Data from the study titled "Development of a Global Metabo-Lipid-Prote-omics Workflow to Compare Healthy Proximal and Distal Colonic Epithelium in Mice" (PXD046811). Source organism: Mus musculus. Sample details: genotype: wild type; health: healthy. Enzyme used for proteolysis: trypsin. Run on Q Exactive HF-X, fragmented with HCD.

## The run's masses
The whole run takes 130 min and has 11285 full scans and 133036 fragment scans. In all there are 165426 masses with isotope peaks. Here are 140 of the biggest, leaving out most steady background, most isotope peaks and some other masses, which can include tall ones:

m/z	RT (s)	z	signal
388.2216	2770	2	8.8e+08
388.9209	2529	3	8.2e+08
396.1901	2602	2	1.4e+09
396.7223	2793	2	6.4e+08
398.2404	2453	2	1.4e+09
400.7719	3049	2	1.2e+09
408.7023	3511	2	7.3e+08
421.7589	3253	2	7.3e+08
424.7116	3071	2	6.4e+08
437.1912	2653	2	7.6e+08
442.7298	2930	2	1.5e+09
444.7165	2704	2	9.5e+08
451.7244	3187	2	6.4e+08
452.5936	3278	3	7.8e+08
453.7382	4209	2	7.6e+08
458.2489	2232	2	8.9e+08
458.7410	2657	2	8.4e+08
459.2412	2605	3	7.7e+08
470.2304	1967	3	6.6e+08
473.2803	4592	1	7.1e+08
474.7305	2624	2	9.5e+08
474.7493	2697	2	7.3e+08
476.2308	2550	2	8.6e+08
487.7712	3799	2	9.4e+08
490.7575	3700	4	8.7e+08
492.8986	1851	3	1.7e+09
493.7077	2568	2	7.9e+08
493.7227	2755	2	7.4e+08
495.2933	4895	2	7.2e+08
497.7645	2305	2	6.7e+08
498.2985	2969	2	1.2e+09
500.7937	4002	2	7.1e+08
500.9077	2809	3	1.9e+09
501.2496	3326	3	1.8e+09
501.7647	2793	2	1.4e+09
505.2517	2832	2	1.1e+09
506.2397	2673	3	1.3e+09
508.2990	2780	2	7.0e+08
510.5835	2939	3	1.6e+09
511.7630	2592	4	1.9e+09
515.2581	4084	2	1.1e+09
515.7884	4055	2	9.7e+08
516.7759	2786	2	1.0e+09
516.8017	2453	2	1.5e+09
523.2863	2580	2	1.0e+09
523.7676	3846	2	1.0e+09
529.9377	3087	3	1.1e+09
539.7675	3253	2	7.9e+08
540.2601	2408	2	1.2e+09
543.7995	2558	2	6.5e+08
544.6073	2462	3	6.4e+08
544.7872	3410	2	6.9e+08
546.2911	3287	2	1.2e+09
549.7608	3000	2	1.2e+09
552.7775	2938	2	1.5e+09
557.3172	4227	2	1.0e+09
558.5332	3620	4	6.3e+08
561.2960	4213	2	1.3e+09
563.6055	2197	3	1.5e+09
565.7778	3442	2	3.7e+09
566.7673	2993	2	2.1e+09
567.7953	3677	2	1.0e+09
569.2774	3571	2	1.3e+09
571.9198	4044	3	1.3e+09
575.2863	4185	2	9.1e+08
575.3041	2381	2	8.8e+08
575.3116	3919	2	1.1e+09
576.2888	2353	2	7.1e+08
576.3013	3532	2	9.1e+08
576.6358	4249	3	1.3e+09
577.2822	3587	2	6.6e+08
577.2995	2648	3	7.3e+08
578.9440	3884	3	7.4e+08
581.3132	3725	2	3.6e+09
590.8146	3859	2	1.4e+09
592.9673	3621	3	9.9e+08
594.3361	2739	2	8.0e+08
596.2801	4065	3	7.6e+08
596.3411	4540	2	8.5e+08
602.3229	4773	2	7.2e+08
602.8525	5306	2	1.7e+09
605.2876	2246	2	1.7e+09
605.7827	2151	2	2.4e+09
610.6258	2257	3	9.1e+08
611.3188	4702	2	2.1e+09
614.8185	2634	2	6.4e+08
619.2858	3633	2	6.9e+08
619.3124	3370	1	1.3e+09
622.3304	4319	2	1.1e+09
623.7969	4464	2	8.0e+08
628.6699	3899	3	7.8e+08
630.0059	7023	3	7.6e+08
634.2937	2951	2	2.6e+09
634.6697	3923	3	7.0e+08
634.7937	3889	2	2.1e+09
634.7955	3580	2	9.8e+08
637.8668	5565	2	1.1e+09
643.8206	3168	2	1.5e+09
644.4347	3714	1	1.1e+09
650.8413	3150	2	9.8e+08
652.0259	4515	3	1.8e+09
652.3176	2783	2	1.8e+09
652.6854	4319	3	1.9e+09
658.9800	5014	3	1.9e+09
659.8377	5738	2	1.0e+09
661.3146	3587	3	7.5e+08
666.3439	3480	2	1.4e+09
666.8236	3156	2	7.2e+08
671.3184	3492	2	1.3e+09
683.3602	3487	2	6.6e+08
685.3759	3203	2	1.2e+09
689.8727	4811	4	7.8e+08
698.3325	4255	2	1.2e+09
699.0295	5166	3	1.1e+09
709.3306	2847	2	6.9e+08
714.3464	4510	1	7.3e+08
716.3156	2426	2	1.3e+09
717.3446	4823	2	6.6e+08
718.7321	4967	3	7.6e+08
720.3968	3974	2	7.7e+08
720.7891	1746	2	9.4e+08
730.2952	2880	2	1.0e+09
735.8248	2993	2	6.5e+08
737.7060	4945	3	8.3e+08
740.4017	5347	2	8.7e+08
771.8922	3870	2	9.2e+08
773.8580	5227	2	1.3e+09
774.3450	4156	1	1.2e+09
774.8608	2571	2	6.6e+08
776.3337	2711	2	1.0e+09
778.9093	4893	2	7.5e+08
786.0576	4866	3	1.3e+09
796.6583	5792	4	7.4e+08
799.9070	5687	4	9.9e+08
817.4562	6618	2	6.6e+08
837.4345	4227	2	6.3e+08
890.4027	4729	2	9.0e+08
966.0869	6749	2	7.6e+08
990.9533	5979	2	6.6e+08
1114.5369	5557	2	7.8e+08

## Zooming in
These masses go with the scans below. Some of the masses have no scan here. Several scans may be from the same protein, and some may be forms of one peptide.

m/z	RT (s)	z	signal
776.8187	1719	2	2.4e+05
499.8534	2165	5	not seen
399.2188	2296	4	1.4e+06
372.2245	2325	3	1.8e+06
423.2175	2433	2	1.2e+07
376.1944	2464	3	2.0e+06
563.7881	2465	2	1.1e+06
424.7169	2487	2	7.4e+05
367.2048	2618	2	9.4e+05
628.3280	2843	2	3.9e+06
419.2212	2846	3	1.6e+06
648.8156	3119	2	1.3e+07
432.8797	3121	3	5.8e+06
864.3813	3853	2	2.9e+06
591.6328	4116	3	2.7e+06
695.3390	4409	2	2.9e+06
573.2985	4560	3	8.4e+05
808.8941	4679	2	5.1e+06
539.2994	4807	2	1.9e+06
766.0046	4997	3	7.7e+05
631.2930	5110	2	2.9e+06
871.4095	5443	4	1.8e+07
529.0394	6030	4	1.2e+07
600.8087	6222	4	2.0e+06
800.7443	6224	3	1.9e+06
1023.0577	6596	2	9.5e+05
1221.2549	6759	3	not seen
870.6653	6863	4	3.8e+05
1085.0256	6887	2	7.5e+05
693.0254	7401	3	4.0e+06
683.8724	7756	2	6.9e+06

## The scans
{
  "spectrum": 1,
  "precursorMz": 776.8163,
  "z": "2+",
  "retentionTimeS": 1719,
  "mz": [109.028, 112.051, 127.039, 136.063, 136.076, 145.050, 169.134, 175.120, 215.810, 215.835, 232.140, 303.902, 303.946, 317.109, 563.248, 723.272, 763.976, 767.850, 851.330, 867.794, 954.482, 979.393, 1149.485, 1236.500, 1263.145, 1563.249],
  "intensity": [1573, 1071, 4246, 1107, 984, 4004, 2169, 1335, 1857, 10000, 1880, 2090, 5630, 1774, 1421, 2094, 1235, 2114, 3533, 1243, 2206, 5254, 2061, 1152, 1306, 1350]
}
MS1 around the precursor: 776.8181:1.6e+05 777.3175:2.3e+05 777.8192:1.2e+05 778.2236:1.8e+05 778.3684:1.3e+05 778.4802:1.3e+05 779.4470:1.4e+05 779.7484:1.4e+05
Best match: SNDSGIQQC(+57.02)SEDGR (confidence 99%)
Identified fragments:
- 175.120: y1
- 232.140: y2
- 317.109: b3
- 563.248: y5
- 723.272: y6
- 851.330: y7
- 979.393: y8
- 1149.485: y10

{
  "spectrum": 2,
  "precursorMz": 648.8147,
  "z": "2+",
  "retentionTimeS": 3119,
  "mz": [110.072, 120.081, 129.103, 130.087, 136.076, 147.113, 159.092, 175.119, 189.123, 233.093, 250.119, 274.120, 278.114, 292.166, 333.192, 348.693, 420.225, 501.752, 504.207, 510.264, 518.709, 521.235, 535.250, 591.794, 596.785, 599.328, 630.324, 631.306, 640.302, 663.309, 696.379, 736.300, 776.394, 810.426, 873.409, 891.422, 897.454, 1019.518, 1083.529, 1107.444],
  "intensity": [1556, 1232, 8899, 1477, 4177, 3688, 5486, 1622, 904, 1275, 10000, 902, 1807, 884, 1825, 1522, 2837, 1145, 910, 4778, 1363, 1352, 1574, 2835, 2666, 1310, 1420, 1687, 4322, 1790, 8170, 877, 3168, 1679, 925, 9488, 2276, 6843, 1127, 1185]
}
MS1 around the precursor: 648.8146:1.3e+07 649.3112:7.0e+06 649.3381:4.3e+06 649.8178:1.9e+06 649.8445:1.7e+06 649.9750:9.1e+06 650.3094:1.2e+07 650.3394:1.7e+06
Best match: NYKDIQDSWK (confidence 99%)
Identified fragments:
- 129.103: y1-H2O
- 130.087: y1-NH3
- 136.076: imm. Y
- 147.113: y1
- 159.092: imm. W
- 250.119: a2
- 274.120: SW internal
- 278.114: b2
- 292.166: YK internal
- 333.192: y2
- 420.225: y3
- 501.752: y8-NH3 2+
- 504.207: b4-NH3
- 510.264: y8 2+
- 521.235: b4
- 535.250: y4
- 591.794: y9 2+
- 640.302: parent-NH3 2+
- 663.309: y5
- 776.394: y6
- 873.409: y7-H2O
- 891.422: y7
- 1019.518: y8
Further peaks fit a co-eluting peptide: ITWSNPPAQGAR (2+, m/z 649.34): y1 175.119, y6 599.328, y7 696.379, y8 810.426, y9 897.454, y10 1083.529

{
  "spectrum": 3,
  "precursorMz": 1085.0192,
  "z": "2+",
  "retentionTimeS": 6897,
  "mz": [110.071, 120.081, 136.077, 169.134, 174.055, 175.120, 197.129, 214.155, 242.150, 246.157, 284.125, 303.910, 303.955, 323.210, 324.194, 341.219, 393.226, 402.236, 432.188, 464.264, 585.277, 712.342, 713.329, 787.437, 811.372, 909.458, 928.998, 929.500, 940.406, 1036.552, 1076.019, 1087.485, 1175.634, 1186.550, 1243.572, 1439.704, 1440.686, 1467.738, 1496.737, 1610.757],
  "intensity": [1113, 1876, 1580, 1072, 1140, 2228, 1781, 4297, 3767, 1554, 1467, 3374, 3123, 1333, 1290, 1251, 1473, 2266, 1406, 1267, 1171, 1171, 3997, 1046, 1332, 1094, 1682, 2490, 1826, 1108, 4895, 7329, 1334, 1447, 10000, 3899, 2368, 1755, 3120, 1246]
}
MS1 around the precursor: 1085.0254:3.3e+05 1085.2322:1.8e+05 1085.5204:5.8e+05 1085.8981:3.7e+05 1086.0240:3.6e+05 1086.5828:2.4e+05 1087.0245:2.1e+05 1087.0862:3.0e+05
Best match: no peptide assigned

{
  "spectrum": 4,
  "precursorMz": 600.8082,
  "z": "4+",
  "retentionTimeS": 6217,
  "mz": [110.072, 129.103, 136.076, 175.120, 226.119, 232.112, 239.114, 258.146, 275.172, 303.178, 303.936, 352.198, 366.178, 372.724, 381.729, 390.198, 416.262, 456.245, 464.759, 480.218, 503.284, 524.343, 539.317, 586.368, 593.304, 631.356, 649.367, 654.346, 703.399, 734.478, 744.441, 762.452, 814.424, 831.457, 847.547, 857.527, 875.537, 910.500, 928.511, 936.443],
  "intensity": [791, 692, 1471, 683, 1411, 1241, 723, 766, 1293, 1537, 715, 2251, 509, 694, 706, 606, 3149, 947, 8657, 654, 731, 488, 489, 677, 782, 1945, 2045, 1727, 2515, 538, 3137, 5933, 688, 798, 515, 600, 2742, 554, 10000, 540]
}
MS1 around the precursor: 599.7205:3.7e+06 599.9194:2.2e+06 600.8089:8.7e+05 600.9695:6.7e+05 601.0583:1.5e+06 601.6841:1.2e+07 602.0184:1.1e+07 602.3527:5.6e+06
Best match: DIHNIYGLYVHMATADGLIQR (confidence 90%)
Identified fragments:
- 110.072: imm. H
- 136.076: imm. Y
- 175.120: y1
- 303.178: y2
- 366.178: b3
- 416.262: y3
- 480.218: b4
- 586.368: y5
- 593.304: b5
- 814.424: y15-NH3 2+
- 936.443: b17 2+
Further peaks fit a co-eluting peptide: THLPLSLLPQSLLDQK (3+, m/z 601.68): b2 239.114, y2 275.172, b3 352.198, y3 390.198, y4 503.284, b6 649.367, y6 703.399, b7 762.452, y7 831.457, b8 875.537, y8 928.511

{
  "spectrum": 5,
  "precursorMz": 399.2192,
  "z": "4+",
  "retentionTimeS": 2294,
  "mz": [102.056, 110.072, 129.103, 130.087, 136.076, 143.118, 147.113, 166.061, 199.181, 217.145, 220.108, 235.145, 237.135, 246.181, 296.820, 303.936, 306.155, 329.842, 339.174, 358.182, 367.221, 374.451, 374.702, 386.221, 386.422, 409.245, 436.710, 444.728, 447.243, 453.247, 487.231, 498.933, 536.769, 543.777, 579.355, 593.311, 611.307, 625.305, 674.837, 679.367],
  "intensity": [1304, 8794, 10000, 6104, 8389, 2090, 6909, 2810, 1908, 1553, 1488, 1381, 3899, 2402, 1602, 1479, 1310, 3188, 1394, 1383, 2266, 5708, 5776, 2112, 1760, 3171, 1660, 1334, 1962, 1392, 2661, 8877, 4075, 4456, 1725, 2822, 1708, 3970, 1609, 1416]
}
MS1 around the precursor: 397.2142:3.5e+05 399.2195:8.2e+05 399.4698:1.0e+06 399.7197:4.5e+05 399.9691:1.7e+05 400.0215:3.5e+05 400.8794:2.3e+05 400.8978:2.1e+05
Best match: VHEELRNHGLYVK (confidence 99%)
Identified fragments:
- 102.056: imm. E
- 110.072: imm. H
- 129.103: y1-H2O
- 130.087: y1-NH3
- 136.076: imm. Y
- 147.113: y1
- 237.135: b2
- 246.181: y2
- 339.174: b8 3+
- 358.182: b9 3+
- 367.221: y9 3+
- 374.451: y12 4+
- 374.702: y12 4+ 13C
- 409.245: y3
- 453.247: y11 3+
- 498.933: y12 3+
- 536.769: b9 2+
- 579.355: y5
- 593.311: b10 2+
- 674.837: b11 2+
- 679.367: y11 2+

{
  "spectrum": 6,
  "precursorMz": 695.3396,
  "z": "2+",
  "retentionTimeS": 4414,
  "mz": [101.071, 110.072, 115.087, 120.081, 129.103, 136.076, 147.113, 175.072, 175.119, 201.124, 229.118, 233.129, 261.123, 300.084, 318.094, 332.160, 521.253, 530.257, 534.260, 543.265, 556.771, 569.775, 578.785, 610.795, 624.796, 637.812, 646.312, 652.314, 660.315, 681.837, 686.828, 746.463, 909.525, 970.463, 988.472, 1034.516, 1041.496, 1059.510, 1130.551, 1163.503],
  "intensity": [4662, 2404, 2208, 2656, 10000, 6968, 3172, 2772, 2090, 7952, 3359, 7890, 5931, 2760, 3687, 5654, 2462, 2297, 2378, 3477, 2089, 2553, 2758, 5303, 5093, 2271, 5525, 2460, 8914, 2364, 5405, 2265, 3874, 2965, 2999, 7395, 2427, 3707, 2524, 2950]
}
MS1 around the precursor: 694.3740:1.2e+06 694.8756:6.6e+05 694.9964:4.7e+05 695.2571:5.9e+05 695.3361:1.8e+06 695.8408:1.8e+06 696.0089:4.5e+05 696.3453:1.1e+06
Best match: DSDYYNMLLKK (confidence 90%)
Identified fragments:
- 129.103: y1-H2O
- 136.076: imm. Y
- 147.113: y1
- 175.072: a2
- 300.084: b3-H2O
- 318.094: b3
- 686.828: parent-NH3 2+
- 746.463: y6
- 909.525: y7

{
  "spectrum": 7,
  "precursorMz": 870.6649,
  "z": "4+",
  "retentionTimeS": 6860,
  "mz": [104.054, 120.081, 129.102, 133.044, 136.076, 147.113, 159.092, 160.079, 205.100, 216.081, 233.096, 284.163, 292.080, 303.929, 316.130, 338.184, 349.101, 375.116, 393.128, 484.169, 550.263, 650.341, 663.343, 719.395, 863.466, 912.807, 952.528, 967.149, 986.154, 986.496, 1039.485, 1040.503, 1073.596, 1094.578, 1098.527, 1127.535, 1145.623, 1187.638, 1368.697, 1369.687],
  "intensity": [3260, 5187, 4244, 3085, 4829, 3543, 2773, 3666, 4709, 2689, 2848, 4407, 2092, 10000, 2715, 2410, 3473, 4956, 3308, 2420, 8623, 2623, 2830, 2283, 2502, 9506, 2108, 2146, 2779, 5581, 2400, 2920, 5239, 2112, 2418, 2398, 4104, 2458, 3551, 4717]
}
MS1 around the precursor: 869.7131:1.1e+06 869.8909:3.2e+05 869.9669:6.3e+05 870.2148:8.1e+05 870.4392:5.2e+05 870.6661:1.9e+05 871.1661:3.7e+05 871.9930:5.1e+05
Best match: MTC(+57.02)MGYPGTTLDKVELDAETFAEWKVDMLK (confidence 60%)
Identified fragments:
- 104.054: imm. M
- 120.081: imm. F
- 129.102: y1-H2O
- 133.044: imm. C(cam)
- 136.076: imm. Y
- 147.113: y1
- 159.092: imm. W
- 205.100: a2
- 233.096: b2
- 349.101: C(+57.02)MG internal
- 375.116: b3-H2O
- 393.128: b3
- 912.807: y24 3+
- 967.149: y25 3+
- 986.154: y26 3+
- 986.496: y26 3+ 13C
- 1368.697: y24 2+
Further peaks fit a co-eluting peptide: LTLLNNPLSIIPDYR (2+, m/z 871.49): y2 338.184, y4 550.263, y5 663.343, y7 863.466, y9 1073.596, y10 1187.638

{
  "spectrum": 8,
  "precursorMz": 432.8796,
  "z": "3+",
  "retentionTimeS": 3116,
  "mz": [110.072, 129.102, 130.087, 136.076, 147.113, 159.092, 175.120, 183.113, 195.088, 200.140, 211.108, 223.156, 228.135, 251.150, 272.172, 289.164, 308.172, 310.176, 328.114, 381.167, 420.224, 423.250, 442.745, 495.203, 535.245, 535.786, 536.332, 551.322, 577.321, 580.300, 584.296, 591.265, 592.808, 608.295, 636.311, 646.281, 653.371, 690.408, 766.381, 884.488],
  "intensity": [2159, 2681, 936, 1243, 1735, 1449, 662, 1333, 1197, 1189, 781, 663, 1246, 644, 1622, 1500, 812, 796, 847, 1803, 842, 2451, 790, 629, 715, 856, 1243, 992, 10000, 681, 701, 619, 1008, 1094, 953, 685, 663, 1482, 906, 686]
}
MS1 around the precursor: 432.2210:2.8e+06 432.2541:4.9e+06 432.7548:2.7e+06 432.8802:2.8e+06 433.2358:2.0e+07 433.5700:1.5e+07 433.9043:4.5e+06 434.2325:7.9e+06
The same neutral mass as scan 2, in a different charge state and at about the same time. The peaks in common include scan 2's y1, y3 and y4.
Best match: NYKDIQDSWK (confidence 90%)
Identified fragments:
- 129.102: y1-H2O
- 130.087: y1-NH3
- 136.076: imm. Y
- 147.113: y1
- 159.092: imm. W
- 420.224: y3
- 535.245: y4
- 646.281: y5-NH3
Further peaks fit a co-eluting peptide: LNWGHIPAHPR (3+, m/z 433.24): y1 175.120, b2 228.135, y2 272.172, y5 577.321, b5 608.295, y6 690.408, y8 884.488

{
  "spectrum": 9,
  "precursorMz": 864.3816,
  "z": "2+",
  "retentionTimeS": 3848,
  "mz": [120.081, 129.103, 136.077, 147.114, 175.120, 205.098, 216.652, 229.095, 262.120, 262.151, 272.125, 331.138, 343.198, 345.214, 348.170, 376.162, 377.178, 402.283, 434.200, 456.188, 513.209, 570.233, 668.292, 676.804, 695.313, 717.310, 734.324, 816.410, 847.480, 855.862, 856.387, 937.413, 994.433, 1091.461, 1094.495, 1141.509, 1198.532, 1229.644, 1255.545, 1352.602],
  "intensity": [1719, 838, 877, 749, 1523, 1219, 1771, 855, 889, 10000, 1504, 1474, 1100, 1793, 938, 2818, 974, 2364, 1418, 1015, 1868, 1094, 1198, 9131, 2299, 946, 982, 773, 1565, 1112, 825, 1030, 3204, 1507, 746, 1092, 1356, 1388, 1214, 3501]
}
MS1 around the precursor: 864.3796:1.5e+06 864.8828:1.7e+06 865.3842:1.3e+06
Best match: GEYQGVFHC(+57.02)AMETAK (confidence 60%)
Identified fragments:
- 120.081: imm. F
- 129.103: y1-H2O
- 136.077: imm. Y
- 147.114: y1
- 855.862: parent-NH3 2+
- 1094.495: y9

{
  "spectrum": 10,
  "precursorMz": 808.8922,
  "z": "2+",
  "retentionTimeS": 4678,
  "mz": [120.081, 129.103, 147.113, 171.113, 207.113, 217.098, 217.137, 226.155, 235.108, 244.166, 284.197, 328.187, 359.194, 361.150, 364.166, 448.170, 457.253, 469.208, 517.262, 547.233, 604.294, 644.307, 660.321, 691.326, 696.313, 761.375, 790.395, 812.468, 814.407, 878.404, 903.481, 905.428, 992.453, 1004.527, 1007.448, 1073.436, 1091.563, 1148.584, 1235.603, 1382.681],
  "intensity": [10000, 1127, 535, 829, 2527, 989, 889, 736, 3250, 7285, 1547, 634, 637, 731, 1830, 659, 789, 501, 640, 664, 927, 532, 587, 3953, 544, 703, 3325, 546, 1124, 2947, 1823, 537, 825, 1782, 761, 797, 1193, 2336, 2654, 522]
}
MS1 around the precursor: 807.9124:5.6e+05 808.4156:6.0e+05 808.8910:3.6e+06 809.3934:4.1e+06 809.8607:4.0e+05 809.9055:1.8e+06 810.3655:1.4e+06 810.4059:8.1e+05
Best match: FSFSGSTLVSSSADPK (confidence 99%)
Identified fragments:
- 120.081: imm. F
- 129.103: y1-H2O
- 147.113: y1
- 207.113: a2
- 217.098: b2-H2O
- 226.155: y2-H2O
- 235.108: b2
- 244.166: y2
- 359.194: y3
- 364.166: b3-H2O
- 469.208: b4
- 517.262: y5
- 604.294: y6
- 691.326: y7
- 790.395: y8
- 903.481: y9
- 1004.527: y10
- 1091.563: y11
- 1148.584: y12
- 1235.603: y13
- 1382.681: y14

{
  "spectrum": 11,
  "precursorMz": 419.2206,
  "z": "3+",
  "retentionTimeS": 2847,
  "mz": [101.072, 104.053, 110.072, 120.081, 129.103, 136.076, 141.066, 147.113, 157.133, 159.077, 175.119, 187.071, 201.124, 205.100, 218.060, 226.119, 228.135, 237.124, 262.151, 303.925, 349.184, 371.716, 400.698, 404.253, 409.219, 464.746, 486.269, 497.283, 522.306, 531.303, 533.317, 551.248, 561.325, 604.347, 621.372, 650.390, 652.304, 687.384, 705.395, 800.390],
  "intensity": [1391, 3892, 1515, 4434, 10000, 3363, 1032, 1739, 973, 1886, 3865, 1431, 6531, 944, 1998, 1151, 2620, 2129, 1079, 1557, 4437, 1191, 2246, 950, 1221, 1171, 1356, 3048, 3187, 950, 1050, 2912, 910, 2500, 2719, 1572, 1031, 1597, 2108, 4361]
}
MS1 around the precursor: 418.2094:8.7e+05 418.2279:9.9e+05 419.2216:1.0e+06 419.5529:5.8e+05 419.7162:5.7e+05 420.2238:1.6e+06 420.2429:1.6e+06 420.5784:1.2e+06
Best match: KLFSGATMASSR (confidence 99%)
Identified fragments:
- 104.053: imm. M
- 120.081: imm. F
- 175.119: y1
- 262.151: y2
- 349.184: y3
- 604.347: b6
- 652.304: y6
- 687.384: b7-H2O
- 705.395: b7

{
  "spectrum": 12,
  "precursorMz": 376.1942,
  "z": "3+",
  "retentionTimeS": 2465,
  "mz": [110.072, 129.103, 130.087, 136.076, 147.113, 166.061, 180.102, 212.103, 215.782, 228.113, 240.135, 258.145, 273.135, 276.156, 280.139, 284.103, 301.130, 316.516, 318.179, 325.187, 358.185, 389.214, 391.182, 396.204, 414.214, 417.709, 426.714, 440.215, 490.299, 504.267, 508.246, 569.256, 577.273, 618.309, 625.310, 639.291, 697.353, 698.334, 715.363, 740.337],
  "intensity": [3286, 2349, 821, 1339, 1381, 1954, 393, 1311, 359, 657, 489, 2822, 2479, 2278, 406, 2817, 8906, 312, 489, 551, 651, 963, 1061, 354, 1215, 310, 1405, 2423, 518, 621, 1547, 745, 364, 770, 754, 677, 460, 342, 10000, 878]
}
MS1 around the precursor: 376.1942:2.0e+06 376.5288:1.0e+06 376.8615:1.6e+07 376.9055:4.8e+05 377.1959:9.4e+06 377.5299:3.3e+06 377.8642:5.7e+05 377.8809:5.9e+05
Best match: AAHLMDVAGNK (confidence 90%)
Identified fragments:
- 110.072: imm. H
- 129.103: y1-H2O
- 130.087: y1-NH3
- 147.113: y1
- 280.139: b3
- 318.179: y3
- 389.214: y4
- 396.204: b8-H2O 2+
- 639.291: b6

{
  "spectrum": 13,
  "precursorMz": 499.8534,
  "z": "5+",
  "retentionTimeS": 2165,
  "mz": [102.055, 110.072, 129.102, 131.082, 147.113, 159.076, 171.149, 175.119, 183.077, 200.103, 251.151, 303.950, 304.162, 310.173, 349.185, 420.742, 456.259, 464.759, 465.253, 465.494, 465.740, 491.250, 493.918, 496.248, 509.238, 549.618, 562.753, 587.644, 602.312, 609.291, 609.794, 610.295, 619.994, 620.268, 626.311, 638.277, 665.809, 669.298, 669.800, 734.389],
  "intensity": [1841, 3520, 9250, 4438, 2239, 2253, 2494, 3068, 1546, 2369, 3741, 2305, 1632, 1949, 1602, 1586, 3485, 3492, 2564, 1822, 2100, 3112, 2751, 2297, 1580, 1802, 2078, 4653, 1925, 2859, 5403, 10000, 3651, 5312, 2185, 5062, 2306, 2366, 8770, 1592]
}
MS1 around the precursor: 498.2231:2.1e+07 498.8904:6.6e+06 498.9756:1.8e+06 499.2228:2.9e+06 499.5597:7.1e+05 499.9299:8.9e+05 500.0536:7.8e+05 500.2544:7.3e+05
Best match: LHEEEPPQNMKPHPGSDKPLSK (confidence 90%)
Identified fragments:
- 102.055: imm. E
- 110.072: imm. H
- 129.102: y1-H2O
- 147.113: y1
- 251.151: b2
- 310.173: y9 3+
- 464.759: y9 2+
- 496.248: parent-H2O 5+
- 509.238: b4
- 587.644: y16 3+
- 619.994: y17 3+
- 620.268: b5-H2O
- 638.277: b5

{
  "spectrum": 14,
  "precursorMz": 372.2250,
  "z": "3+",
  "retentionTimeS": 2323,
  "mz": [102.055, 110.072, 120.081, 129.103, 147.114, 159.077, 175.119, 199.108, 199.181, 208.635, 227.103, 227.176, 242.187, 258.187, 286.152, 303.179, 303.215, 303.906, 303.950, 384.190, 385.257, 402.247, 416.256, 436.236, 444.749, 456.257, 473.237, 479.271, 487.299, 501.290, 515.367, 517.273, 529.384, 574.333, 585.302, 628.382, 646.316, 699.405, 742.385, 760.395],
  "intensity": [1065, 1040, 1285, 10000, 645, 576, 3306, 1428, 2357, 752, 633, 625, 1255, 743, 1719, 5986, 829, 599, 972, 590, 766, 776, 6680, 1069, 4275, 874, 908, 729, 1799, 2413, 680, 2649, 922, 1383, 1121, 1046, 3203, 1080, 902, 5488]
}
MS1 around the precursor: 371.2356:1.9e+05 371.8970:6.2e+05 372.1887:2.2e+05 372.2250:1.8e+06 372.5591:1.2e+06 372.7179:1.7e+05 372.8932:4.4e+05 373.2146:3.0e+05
Best match: LLKGESALQR (confidence 99%)
Identified fragments:
- 102.055: imm. E
- 159.077: SA internal
- 175.119: y1
- 199.181: a2
- 208.635: y3 2+
- 227.176: b2
- 242.187: LK internal
- 286.152: y2-NH3
- 303.179: y2
- 436.236: y8-NH3 2+
- 444.749: y8 2+
- 487.299: y4
- 501.290: y9 2+
- 574.333: y5
- 699.405: b7
- 742.385: y7-H2O
- 760.395: y7

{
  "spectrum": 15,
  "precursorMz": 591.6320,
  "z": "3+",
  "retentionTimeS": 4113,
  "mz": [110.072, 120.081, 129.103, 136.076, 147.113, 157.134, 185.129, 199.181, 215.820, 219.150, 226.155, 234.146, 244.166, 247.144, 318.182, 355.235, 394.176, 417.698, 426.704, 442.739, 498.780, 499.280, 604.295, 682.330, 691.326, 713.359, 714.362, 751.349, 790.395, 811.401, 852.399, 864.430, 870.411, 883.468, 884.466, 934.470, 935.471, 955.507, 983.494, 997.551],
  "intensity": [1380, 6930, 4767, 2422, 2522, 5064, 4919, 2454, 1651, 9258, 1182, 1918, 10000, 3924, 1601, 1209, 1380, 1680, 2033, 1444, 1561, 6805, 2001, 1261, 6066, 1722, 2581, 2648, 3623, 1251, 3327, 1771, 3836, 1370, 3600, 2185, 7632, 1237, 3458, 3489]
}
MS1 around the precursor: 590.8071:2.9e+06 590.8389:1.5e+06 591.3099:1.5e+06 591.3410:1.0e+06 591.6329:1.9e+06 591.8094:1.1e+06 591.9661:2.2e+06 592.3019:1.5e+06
Compared with scan 10, the neutral mass is about 156.10 Da heavier. Shared peaks include scan 10's y1, y2, y6, y7 and y8.
Best match: RFSFSGSTLVSSSADPK (confidence 90%)
Identified fragments:
- 120.081: imm. F
- 129.103: y1-H2O
- 147.113: y1
- 226.155: y2-H2O
- 244.166: y2
- 426.704: b8-H2O 2+
- 604.295: y6
- 682.330: b6
- 691.326: y7
- 751.349: b7-H2O
- 790.395: y8
- 852.399: b8-H2O
- 870.411: b8
- 955.507: a9
- 983.494: b9

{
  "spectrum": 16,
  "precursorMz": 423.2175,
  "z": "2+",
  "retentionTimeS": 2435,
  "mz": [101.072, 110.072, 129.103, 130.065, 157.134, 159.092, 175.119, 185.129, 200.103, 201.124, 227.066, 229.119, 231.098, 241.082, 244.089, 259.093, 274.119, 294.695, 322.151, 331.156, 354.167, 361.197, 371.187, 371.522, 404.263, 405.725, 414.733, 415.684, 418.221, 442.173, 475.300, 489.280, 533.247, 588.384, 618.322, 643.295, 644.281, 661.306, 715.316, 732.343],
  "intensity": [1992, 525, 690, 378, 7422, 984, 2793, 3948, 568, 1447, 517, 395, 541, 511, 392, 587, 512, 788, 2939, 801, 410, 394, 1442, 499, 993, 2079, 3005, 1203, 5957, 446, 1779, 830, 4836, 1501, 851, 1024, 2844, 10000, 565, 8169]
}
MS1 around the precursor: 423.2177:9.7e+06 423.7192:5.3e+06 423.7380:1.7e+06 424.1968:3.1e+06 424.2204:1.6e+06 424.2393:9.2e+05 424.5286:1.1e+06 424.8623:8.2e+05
Best match: LAQDGWR (confidence 99%)
Identified fragments:
- 101.072: imm. Q
- 157.134: a2
- 159.092: imm. W
- 175.119: y1
- 185.129: b2
- 200.103: AQ internal
- 322.151: y5-H2O 2+
- 331.156: y5 2+
- 361.197: y2
- 418.221: y3
- 533.247: y4
- 643.295: y5-H2O
- 644.281: y5-NH3
- 661.306: y5
- 715.316: y6-NH3
- 732.343: y6

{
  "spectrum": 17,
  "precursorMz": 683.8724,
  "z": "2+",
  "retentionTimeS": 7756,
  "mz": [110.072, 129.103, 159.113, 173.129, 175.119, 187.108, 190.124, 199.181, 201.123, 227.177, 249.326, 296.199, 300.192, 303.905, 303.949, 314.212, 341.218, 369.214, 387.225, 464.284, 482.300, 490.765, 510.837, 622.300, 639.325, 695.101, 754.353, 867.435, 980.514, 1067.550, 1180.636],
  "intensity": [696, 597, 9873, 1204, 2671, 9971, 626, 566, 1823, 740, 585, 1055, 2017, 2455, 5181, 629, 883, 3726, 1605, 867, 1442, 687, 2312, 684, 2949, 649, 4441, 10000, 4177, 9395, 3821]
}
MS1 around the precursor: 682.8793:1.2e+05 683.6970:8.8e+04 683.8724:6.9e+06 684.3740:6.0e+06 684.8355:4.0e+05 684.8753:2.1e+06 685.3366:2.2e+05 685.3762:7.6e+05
Best match: SVLSILDW(+31.99)FVR (confidence 85%)
Identified fragments:
- 159.113: a2
- 173.129: LS-CO internal
- 175.119: y1
- 187.108: b2
- 199.181: IL-CO internal
- 201.123: LS internal
- 227.177: IL internal
- 300.192: b3
- 369.214: b4-H2O
- 387.225: b4
- 482.300: b5-H2O
- 490.765: y7 2+
- 622.300: y4-NH3
- 639.325: y4
- 754.353: y5
- 867.435: y6
- 980.514: y7
- 1067.550: y8
- 1180.636: y9

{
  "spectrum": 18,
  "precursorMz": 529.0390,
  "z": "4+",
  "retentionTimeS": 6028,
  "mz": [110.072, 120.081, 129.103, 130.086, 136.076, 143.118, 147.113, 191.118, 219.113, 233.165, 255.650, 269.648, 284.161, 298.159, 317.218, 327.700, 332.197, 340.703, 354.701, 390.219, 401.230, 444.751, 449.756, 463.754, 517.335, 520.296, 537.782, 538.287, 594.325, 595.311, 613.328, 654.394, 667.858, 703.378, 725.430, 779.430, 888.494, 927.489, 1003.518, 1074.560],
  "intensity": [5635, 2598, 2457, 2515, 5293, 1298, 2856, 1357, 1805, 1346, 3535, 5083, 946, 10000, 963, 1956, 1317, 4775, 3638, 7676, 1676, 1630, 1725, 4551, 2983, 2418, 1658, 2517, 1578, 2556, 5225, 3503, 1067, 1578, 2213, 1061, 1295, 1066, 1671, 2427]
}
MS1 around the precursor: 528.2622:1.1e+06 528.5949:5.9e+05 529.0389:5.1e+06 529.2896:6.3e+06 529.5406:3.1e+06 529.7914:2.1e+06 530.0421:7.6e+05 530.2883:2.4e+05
Best match: RFPHGIAFLADYAHSLGLK (confidence 99%)
Identified fragments:
- 110.072: imm. H
- 120.081: imm. F
- 129.103: y1-H2O
- 130.086: y1-NH3
- 136.076: imm. Y
- 147.113: y1
- 191.118: AF-CO internal
- 219.113: AF internal
- 269.648: b4 2+
- 298.159: b5 2+
- 317.218: y3
- 327.700: y6 2+
- 332.197: IAF internal
- 354.701: b6 2+
- 390.219: b7 2+
- 401.230: b3
- 444.751: y8 2+
- 463.754: b8 2+
- 517.335: y5
- 520.296: b9 2+
- 537.782: y10 2+
- 538.287: b4
- 594.325: y11 2+
- 595.311: b5
- 613.328: b11 2+
- 654.394: y6
- 667.858: y12 2+
- 703.378: y13 2+
- 725.430: y7
- 779.430: b7
- 888.494: y8
- 1003.518: y9
- 1074.560: y10

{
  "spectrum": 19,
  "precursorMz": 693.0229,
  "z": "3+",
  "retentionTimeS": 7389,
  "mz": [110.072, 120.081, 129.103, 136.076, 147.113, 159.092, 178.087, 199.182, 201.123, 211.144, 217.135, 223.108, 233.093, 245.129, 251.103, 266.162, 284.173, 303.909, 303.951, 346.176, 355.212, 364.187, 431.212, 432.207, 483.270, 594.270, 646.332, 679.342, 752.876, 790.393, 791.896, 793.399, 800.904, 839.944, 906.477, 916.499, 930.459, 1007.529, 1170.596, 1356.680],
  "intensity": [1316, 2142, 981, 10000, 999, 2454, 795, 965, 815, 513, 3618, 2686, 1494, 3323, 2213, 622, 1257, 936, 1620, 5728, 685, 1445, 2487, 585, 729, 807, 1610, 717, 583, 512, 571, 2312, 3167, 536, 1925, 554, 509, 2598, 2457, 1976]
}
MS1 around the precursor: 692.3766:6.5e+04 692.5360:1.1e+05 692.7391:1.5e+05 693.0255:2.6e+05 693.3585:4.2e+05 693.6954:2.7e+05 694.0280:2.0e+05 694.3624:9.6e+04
Best match: YSLLPFWYTLFYQAHK (confidence 99%)
Identified fragments:
- 110.072: imm. H
- 120.081: imm. F
- 129.103: y1-H2O
- 136.076: imm. Y
- 147.113: y1
- 159.092: imm. W
- 201.123: SL internal
- 211.144: LP internal
- 217.135: PF-CO internal
- 223.108: a2
- 233.093: b2-H2O
- 245.129: PF internal
- 251.103: b2
- 266.162: y2-H2O
- 284.173: y2
- 346.176: b3-H2O
- 355.212: y3
- 364.187: b3
- 431.212: PFW internal
- 483.270: y4
- 594.270: PFWY internal
- 646.332: y5
- 791.896: y12-H2O 2+
- 793.399: y6
- 800.904: y12 2+
- 906.477: y7
- 1007.529: y8
- 1170.596: y9
- 1356.680: y10

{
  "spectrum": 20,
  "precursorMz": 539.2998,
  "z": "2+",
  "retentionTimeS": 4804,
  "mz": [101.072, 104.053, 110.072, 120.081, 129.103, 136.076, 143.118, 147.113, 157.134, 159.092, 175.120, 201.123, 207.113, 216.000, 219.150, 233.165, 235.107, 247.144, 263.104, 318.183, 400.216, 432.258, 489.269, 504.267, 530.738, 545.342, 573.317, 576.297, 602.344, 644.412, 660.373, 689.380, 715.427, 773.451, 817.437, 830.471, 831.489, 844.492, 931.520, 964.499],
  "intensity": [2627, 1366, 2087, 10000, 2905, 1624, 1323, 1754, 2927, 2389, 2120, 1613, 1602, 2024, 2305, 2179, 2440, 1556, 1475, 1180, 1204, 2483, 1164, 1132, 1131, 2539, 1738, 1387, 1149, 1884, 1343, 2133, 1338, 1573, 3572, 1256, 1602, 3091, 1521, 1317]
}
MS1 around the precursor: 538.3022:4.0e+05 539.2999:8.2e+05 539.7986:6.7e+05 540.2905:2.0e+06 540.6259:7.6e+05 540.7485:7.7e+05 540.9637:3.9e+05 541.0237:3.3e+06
Best match: IFQLC(+57.02)LQR (confidence 99%)
Identified fragments:
- 101.072: imm. Q
- 120.081: imm. F
- 175.120: y1
- 233.165: a2
- 576.297: y4
- 689.380: y5
- 817.437: y6
- 964.499: y7

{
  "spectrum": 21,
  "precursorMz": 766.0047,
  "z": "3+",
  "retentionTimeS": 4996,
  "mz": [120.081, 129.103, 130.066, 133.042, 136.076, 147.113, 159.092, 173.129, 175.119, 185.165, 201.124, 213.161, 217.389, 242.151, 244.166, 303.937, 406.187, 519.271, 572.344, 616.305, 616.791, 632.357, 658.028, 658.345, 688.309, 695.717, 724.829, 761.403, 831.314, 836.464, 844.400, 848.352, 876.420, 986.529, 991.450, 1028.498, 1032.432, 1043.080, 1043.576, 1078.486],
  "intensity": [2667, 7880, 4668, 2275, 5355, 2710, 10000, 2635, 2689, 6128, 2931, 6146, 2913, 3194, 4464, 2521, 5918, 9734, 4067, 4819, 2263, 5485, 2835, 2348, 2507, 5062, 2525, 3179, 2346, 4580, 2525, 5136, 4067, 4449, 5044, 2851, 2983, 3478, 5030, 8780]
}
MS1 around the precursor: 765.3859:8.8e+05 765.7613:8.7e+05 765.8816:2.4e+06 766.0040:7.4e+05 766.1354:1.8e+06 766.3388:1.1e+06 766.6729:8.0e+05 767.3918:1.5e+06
Best match: KMQNWC(+57.02)PSWSDDEIIC(+57.02)AR (confidence 99%)
Identified fragments:
- 133.042: imm. C(cam)
- 159.092: imm. W
- 175.119: y1
- 406.187: y3
- 519.271: y4
- 632.357: y5
- 724.829: y12 2+
- 761.403: y6
- 848.352: b6
- 876.420: y7
- 991.450: y8
- 1032.432: b8
- 1078.486: y9

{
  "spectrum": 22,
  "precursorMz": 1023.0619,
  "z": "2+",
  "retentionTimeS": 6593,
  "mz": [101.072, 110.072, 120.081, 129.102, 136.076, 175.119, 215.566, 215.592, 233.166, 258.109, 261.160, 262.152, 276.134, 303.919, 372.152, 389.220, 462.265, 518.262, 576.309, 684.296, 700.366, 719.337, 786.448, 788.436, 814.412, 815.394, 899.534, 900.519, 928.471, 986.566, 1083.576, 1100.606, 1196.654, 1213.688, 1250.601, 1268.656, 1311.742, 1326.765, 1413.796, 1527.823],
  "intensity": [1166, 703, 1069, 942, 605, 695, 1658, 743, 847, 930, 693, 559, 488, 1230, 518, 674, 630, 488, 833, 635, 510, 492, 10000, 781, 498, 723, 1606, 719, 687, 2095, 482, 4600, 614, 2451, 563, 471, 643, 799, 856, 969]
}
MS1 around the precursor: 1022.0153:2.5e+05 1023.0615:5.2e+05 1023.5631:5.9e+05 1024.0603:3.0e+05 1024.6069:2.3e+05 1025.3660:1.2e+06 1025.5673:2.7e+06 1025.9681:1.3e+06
Best match: LFQENSLLNSLPLNSLSR (confidence 90%)
Identified fragments:
- 101.072: imm. Q
- 120.081: imm. F
- 175.119: y1
- 233.166: a2
- 258.109: QE internal
- 261.160: b2
- 262.152: y2
- 276.134: FQ internal
- 372.152: QEN internal
- 389.220: b3
- 462.265: y4
- 518.262: b4
- 576.309: y5
- 719.337: b6
- 786.448: y7
- 814.412: b7-H2O
- 815.394: b7-NH3
- 899.534: y8
- 928.471: b8-NH3
- 986.566: y9
- 1083.576: y10-NH3
- 1100.606: y10
- 1196.654: y11-NH3
- 1213.688: y11
- 1326.765: y12
- 1413.796: y13

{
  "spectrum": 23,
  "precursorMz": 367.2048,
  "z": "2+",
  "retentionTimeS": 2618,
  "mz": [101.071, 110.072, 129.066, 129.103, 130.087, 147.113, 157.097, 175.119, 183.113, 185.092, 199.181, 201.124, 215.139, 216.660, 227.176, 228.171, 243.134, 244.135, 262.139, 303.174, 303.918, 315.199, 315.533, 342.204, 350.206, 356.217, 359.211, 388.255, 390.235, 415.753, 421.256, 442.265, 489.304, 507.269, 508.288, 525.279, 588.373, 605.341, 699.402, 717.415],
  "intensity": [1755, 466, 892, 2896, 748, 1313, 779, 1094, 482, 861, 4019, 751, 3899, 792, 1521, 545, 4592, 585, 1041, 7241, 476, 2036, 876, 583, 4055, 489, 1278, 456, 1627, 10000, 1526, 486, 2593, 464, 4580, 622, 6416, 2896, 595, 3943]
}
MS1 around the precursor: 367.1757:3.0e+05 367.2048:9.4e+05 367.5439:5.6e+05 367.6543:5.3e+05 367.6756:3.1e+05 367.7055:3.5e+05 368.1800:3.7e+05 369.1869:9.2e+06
Best match: GAPSFVR (confidence 95%)
Identified fragments:
- 101.071: a2
- 129.066: b2
- 175.119: y1
- 303.174: y5 2+
- 421.256: y3
- 508.288: y4
- 605.341: y5

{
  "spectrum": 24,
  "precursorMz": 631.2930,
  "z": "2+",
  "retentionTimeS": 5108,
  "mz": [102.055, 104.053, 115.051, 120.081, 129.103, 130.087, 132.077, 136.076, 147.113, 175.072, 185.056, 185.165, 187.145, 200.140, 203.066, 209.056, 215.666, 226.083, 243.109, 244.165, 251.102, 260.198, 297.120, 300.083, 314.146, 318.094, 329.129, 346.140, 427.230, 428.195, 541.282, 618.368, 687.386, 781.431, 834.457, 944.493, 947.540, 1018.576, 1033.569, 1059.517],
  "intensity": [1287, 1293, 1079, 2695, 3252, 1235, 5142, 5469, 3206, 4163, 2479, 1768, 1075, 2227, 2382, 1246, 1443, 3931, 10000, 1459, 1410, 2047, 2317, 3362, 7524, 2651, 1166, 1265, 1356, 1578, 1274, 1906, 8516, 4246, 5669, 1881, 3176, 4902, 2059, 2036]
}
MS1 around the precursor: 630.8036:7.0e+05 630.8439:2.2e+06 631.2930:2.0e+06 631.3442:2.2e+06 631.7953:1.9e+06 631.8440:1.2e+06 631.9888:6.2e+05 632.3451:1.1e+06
Relative to scan 6, the neutral mass is about 128.09 Da lighter. The peaks in common include that scan's b3 and y1. Moved by the same mass: that scan's y6 to 618.368 (y5 here), y7 to 781.431 (y6 here).
Best match: DSDYYNMLLK (confidence 99%)
Identified fragments:
- 104.053: imm. M
- 129.103: y1-H2O
- 130.087: y1-NH3
- 136.076: imm. Y
- 147.113: y1
- 175.072: a2
- 185.056: b2-H2O
- 203.066: b2
- 260.198: y2
- 300.083: b3-H2O
- 318.094: b3
- 618.368: y5
- 781.431: y6
- 944.493: y7
- 1059.517: y8

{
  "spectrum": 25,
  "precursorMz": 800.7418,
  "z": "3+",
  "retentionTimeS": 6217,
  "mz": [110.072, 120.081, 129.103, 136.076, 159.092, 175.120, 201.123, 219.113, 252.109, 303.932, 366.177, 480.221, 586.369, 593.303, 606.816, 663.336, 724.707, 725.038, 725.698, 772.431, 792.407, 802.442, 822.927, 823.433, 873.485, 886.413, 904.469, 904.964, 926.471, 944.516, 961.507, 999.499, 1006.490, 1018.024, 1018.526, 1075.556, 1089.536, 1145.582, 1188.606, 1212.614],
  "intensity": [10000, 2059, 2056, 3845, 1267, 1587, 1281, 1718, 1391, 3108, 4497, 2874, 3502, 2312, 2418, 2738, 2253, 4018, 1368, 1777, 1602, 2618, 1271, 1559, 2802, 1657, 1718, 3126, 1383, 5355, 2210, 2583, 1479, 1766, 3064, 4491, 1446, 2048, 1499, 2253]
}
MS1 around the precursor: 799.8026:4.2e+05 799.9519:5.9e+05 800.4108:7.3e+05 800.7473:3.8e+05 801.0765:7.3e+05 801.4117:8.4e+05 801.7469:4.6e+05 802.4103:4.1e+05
Same neutral mass as scan 4, in a different charge state and at about the same time. Recurring here: that scan's b3, b4, b5, y1 and y5.
Best match: DIHNIYGLYVHMATADGLIQR (confidence 99%)
Identified fragments:
- 110.072: imm. H
- 136.076: imm. Y
- 175.120: y1
- 201.123: a2
- 252.109: HN internal
- 366.177: b3
- 480.221: b4
- 586.369: y5
- 593.303: b5
- 606.816: y11 2+
- 663.336: b11 2+
- 724.707: y19 3+
- 725.038: y19 3+ 13C
- 772.431: y7
- 822.927: y15 2+
- 823.433: y15 2+ 13C
- 873.485: y8
- 904.469: y16 2+
- 904.964: y16 2+ 13C
- 926.471: b8
- 944.516: y9
- 1018.024: y18 2+
- 1018.526: y18 2+ 13C
- 1075.556: y10
- 1089.536: b9
- 1188.606: b10
- 1212.614: y11

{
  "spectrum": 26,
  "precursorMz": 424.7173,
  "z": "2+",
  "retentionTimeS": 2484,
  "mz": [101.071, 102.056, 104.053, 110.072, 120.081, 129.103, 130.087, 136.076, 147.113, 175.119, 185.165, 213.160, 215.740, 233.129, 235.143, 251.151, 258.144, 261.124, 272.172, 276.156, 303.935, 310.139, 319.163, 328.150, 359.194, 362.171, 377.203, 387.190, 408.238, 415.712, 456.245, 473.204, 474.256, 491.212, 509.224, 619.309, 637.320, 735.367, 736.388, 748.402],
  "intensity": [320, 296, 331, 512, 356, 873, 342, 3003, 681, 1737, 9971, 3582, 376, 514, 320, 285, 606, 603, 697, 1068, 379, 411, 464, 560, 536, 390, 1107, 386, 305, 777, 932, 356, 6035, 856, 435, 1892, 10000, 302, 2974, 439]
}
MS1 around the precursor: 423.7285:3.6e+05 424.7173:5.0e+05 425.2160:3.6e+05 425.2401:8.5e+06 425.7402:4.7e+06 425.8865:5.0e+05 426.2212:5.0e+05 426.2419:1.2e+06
Best match: QGDYIPR (confidence 90%)
Identified fragments:
- 101.071: a1
- 136.076: imm. Y
- 175.119: y1
- 272.172: y2
- 415.712: parent-H2O 2+
Further peaks fit a co-eluting peptide: IVYPTEK (2+, m/z 425.24): y1 147.113, b2 213.160, y2 276.156, y3 377.203, y4 474.256, y5 637.320, y6 736.388

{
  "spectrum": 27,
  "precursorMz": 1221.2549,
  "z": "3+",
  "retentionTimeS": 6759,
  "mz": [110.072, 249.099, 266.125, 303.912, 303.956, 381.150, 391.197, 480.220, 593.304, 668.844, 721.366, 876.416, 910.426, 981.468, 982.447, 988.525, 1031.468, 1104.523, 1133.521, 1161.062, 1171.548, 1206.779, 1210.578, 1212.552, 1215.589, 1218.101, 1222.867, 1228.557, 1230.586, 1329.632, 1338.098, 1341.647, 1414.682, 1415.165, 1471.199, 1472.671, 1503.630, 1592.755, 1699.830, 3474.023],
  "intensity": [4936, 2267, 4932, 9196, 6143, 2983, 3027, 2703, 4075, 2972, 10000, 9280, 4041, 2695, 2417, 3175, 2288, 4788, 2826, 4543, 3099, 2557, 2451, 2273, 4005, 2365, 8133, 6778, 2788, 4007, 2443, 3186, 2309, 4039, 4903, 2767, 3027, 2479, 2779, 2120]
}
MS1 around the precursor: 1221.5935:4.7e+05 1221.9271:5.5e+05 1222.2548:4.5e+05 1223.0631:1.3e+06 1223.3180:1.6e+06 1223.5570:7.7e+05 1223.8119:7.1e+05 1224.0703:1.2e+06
Best match: HQDVLQPVAGPGHWNDPDMLLIGNFGLSFDESR (confidence 90%)
Identified fragments:
- 110.072: imm. H
- 249.099: b2-NH3
- 266.125: b2
- 381.150: b3
- 391.197: y3
- 480.220: b4
- 593.304: b5
- 668.844: b13 2+
- 721.366: b6
- 876.416: b16 2+
- 910.426: y8
- 982.447: b18 2+
- 988.525: b9
- 1104.523: b20 2+
- 1161.062: b21 2+
- 1171.548: y10
- 1215.589: parent-NH3 3+
- 1228.557: y11
- 1341.647: y12
- 1471.199: y27 2+

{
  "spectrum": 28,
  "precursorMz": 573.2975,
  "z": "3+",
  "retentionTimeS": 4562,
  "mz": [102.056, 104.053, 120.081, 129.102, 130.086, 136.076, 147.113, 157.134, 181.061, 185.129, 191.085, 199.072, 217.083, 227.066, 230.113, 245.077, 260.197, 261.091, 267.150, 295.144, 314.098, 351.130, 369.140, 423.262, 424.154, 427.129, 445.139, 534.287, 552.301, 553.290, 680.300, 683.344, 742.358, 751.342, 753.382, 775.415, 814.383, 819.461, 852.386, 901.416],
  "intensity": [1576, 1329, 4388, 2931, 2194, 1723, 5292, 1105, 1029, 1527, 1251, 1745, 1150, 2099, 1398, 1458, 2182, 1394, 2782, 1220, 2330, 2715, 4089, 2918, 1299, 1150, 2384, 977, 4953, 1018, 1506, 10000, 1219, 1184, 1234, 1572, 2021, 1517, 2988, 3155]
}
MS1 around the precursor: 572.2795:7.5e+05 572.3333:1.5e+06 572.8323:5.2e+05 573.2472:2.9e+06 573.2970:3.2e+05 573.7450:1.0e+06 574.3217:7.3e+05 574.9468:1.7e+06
Best match: IHSVDLQATSLDSFGK (confidence 60%); else TVWRTM(+15.99)QHSVTDIK (confidence 10%)
Identified fragments (top candidate):
- 120.081: imm. F
- 129.102: y1-H2O
- 130.086: y1-NH3
- 147.113: y1
- 753.382: y7
- 775.415: b7-H2O
Further peaks fit a co-eluting peptide: EDSMMEYLK (2+, m/z 573.25): b2 245.077, y2 260.197, y3 423.262, y4 552.301, y5 683.344, y6 814.383, y7 901.416

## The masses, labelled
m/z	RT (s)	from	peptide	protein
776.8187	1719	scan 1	SNDSGIQQC(+57.02)SEDGR	Acap2
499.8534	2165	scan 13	LHEEEPPQNMKPHPGSDKPLSK	Eif2a
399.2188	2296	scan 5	VHEELRNHGLYVK	Ganab
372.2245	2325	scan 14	LLKGESALQR	Acap2
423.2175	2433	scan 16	LAQDGWR	Naga
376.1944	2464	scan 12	AAHLMDVAGNK	Acad10
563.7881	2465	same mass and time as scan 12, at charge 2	AAHLMDVAGNK	Acad10
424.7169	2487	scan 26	QGDYIPR	Acad10
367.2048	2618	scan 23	GAPSFVR	Eif2a
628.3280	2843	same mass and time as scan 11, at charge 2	KLFSGATMASSR	Slc25a10
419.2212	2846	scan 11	KLFSGATMASSR	Slc25a10
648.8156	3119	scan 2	NYKDIQDSWK	Naga
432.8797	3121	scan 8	NYKDIQDSWK	Naga
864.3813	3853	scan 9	GEYQGVFHC(+57.02)AMETAK (uncertain)	Slc25a10, if the peptide is right
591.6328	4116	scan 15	RFSFSGSTLVSSSADPK	Ganab
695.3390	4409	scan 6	DSDYYNMLLKK	Ap2b1
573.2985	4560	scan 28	IHSVDLQATSLDSFGK (uncertain)	Acad10, if the peptide is right
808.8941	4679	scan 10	FSFSGSTLVSSSADPK	Ganab
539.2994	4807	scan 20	IFQLC(+57.02)LQR	Acad10
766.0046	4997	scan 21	KMQNWC(+57.02)PSWSDDEIIC(+57.02)AR	Eif2a
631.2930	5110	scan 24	DSDYYNMLLK	Ap2b1
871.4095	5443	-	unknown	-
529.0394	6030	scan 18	RFPHGIAFLADYAHSLGLK	Naga
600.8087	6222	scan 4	DIHNIYGLYVHMATADGLIQR	Ganab
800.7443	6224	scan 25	DIHNIYGLYVHMATADGLIQR	Ganab
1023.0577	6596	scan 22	LFQENSLLNSLPLNSLSR	Atp6ap2
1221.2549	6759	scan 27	HQDVLQPVAGPGHWNDPDMLLIGNFGLSFDESR	Naga
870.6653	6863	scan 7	MTC(+57.02)MGYPGTTLDKVELDAETFAEWKVDMLK (uncertain)	Naga, if the peptide is right
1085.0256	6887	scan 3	unknown	-
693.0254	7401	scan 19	YSLLPFWYTLFYQAHK	Ganab
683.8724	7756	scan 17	SVLSILDW(+31.99)FVR	Naga

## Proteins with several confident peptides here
- Scans 1 and 14: 2 peptides of Arf-GAP with coiled-coil, ANK repeat and PH domain-containing protein 2 (Acap2, Q6ZQK5). These scans cover residues 395-404 and 552-565 of its 770 residues.
- Scans 2, 8, 16, 17, 18 and 27: 5 peptides of Alpha-N-acetylgalactosaminidase (Naga, Q9QWR8). These scans cover residues 62-68, 97-115 and 214-267 of its 415 residues. Scan 7 may belong here too.
- Scans 4, 5, 10, 15, 19 and 25: 5 peptides of Neutral alpha-glucosidase AB (Ganab, Q8BHN3). These scans cover residues 479-491, 570-590, 705-720 and 864-880 of its 944 residues.
- Scans 6 and 24: 2 peptides of AP-2 complex subunit beta (Ap2b1, Q9DBG3). These scans cover residues 273-283 of its 937 residues.
- Scans 12, 20 and 26: 3 peptides of Acyl-CoA dehydrogenase family member 10 (Acad10, Q8K370). These scans cover residues 193-200, 414-420 and 977-987 of its 1069 residues. Scan 28 may belong here too.
- Scans 13, 21 and 23: 3 peptides of Eukaryotic translation initiation factor 2A (Eif2a, Q8BJW6). These scans cover residues 127-144, 193-199 and 461-482 of its 581 residues.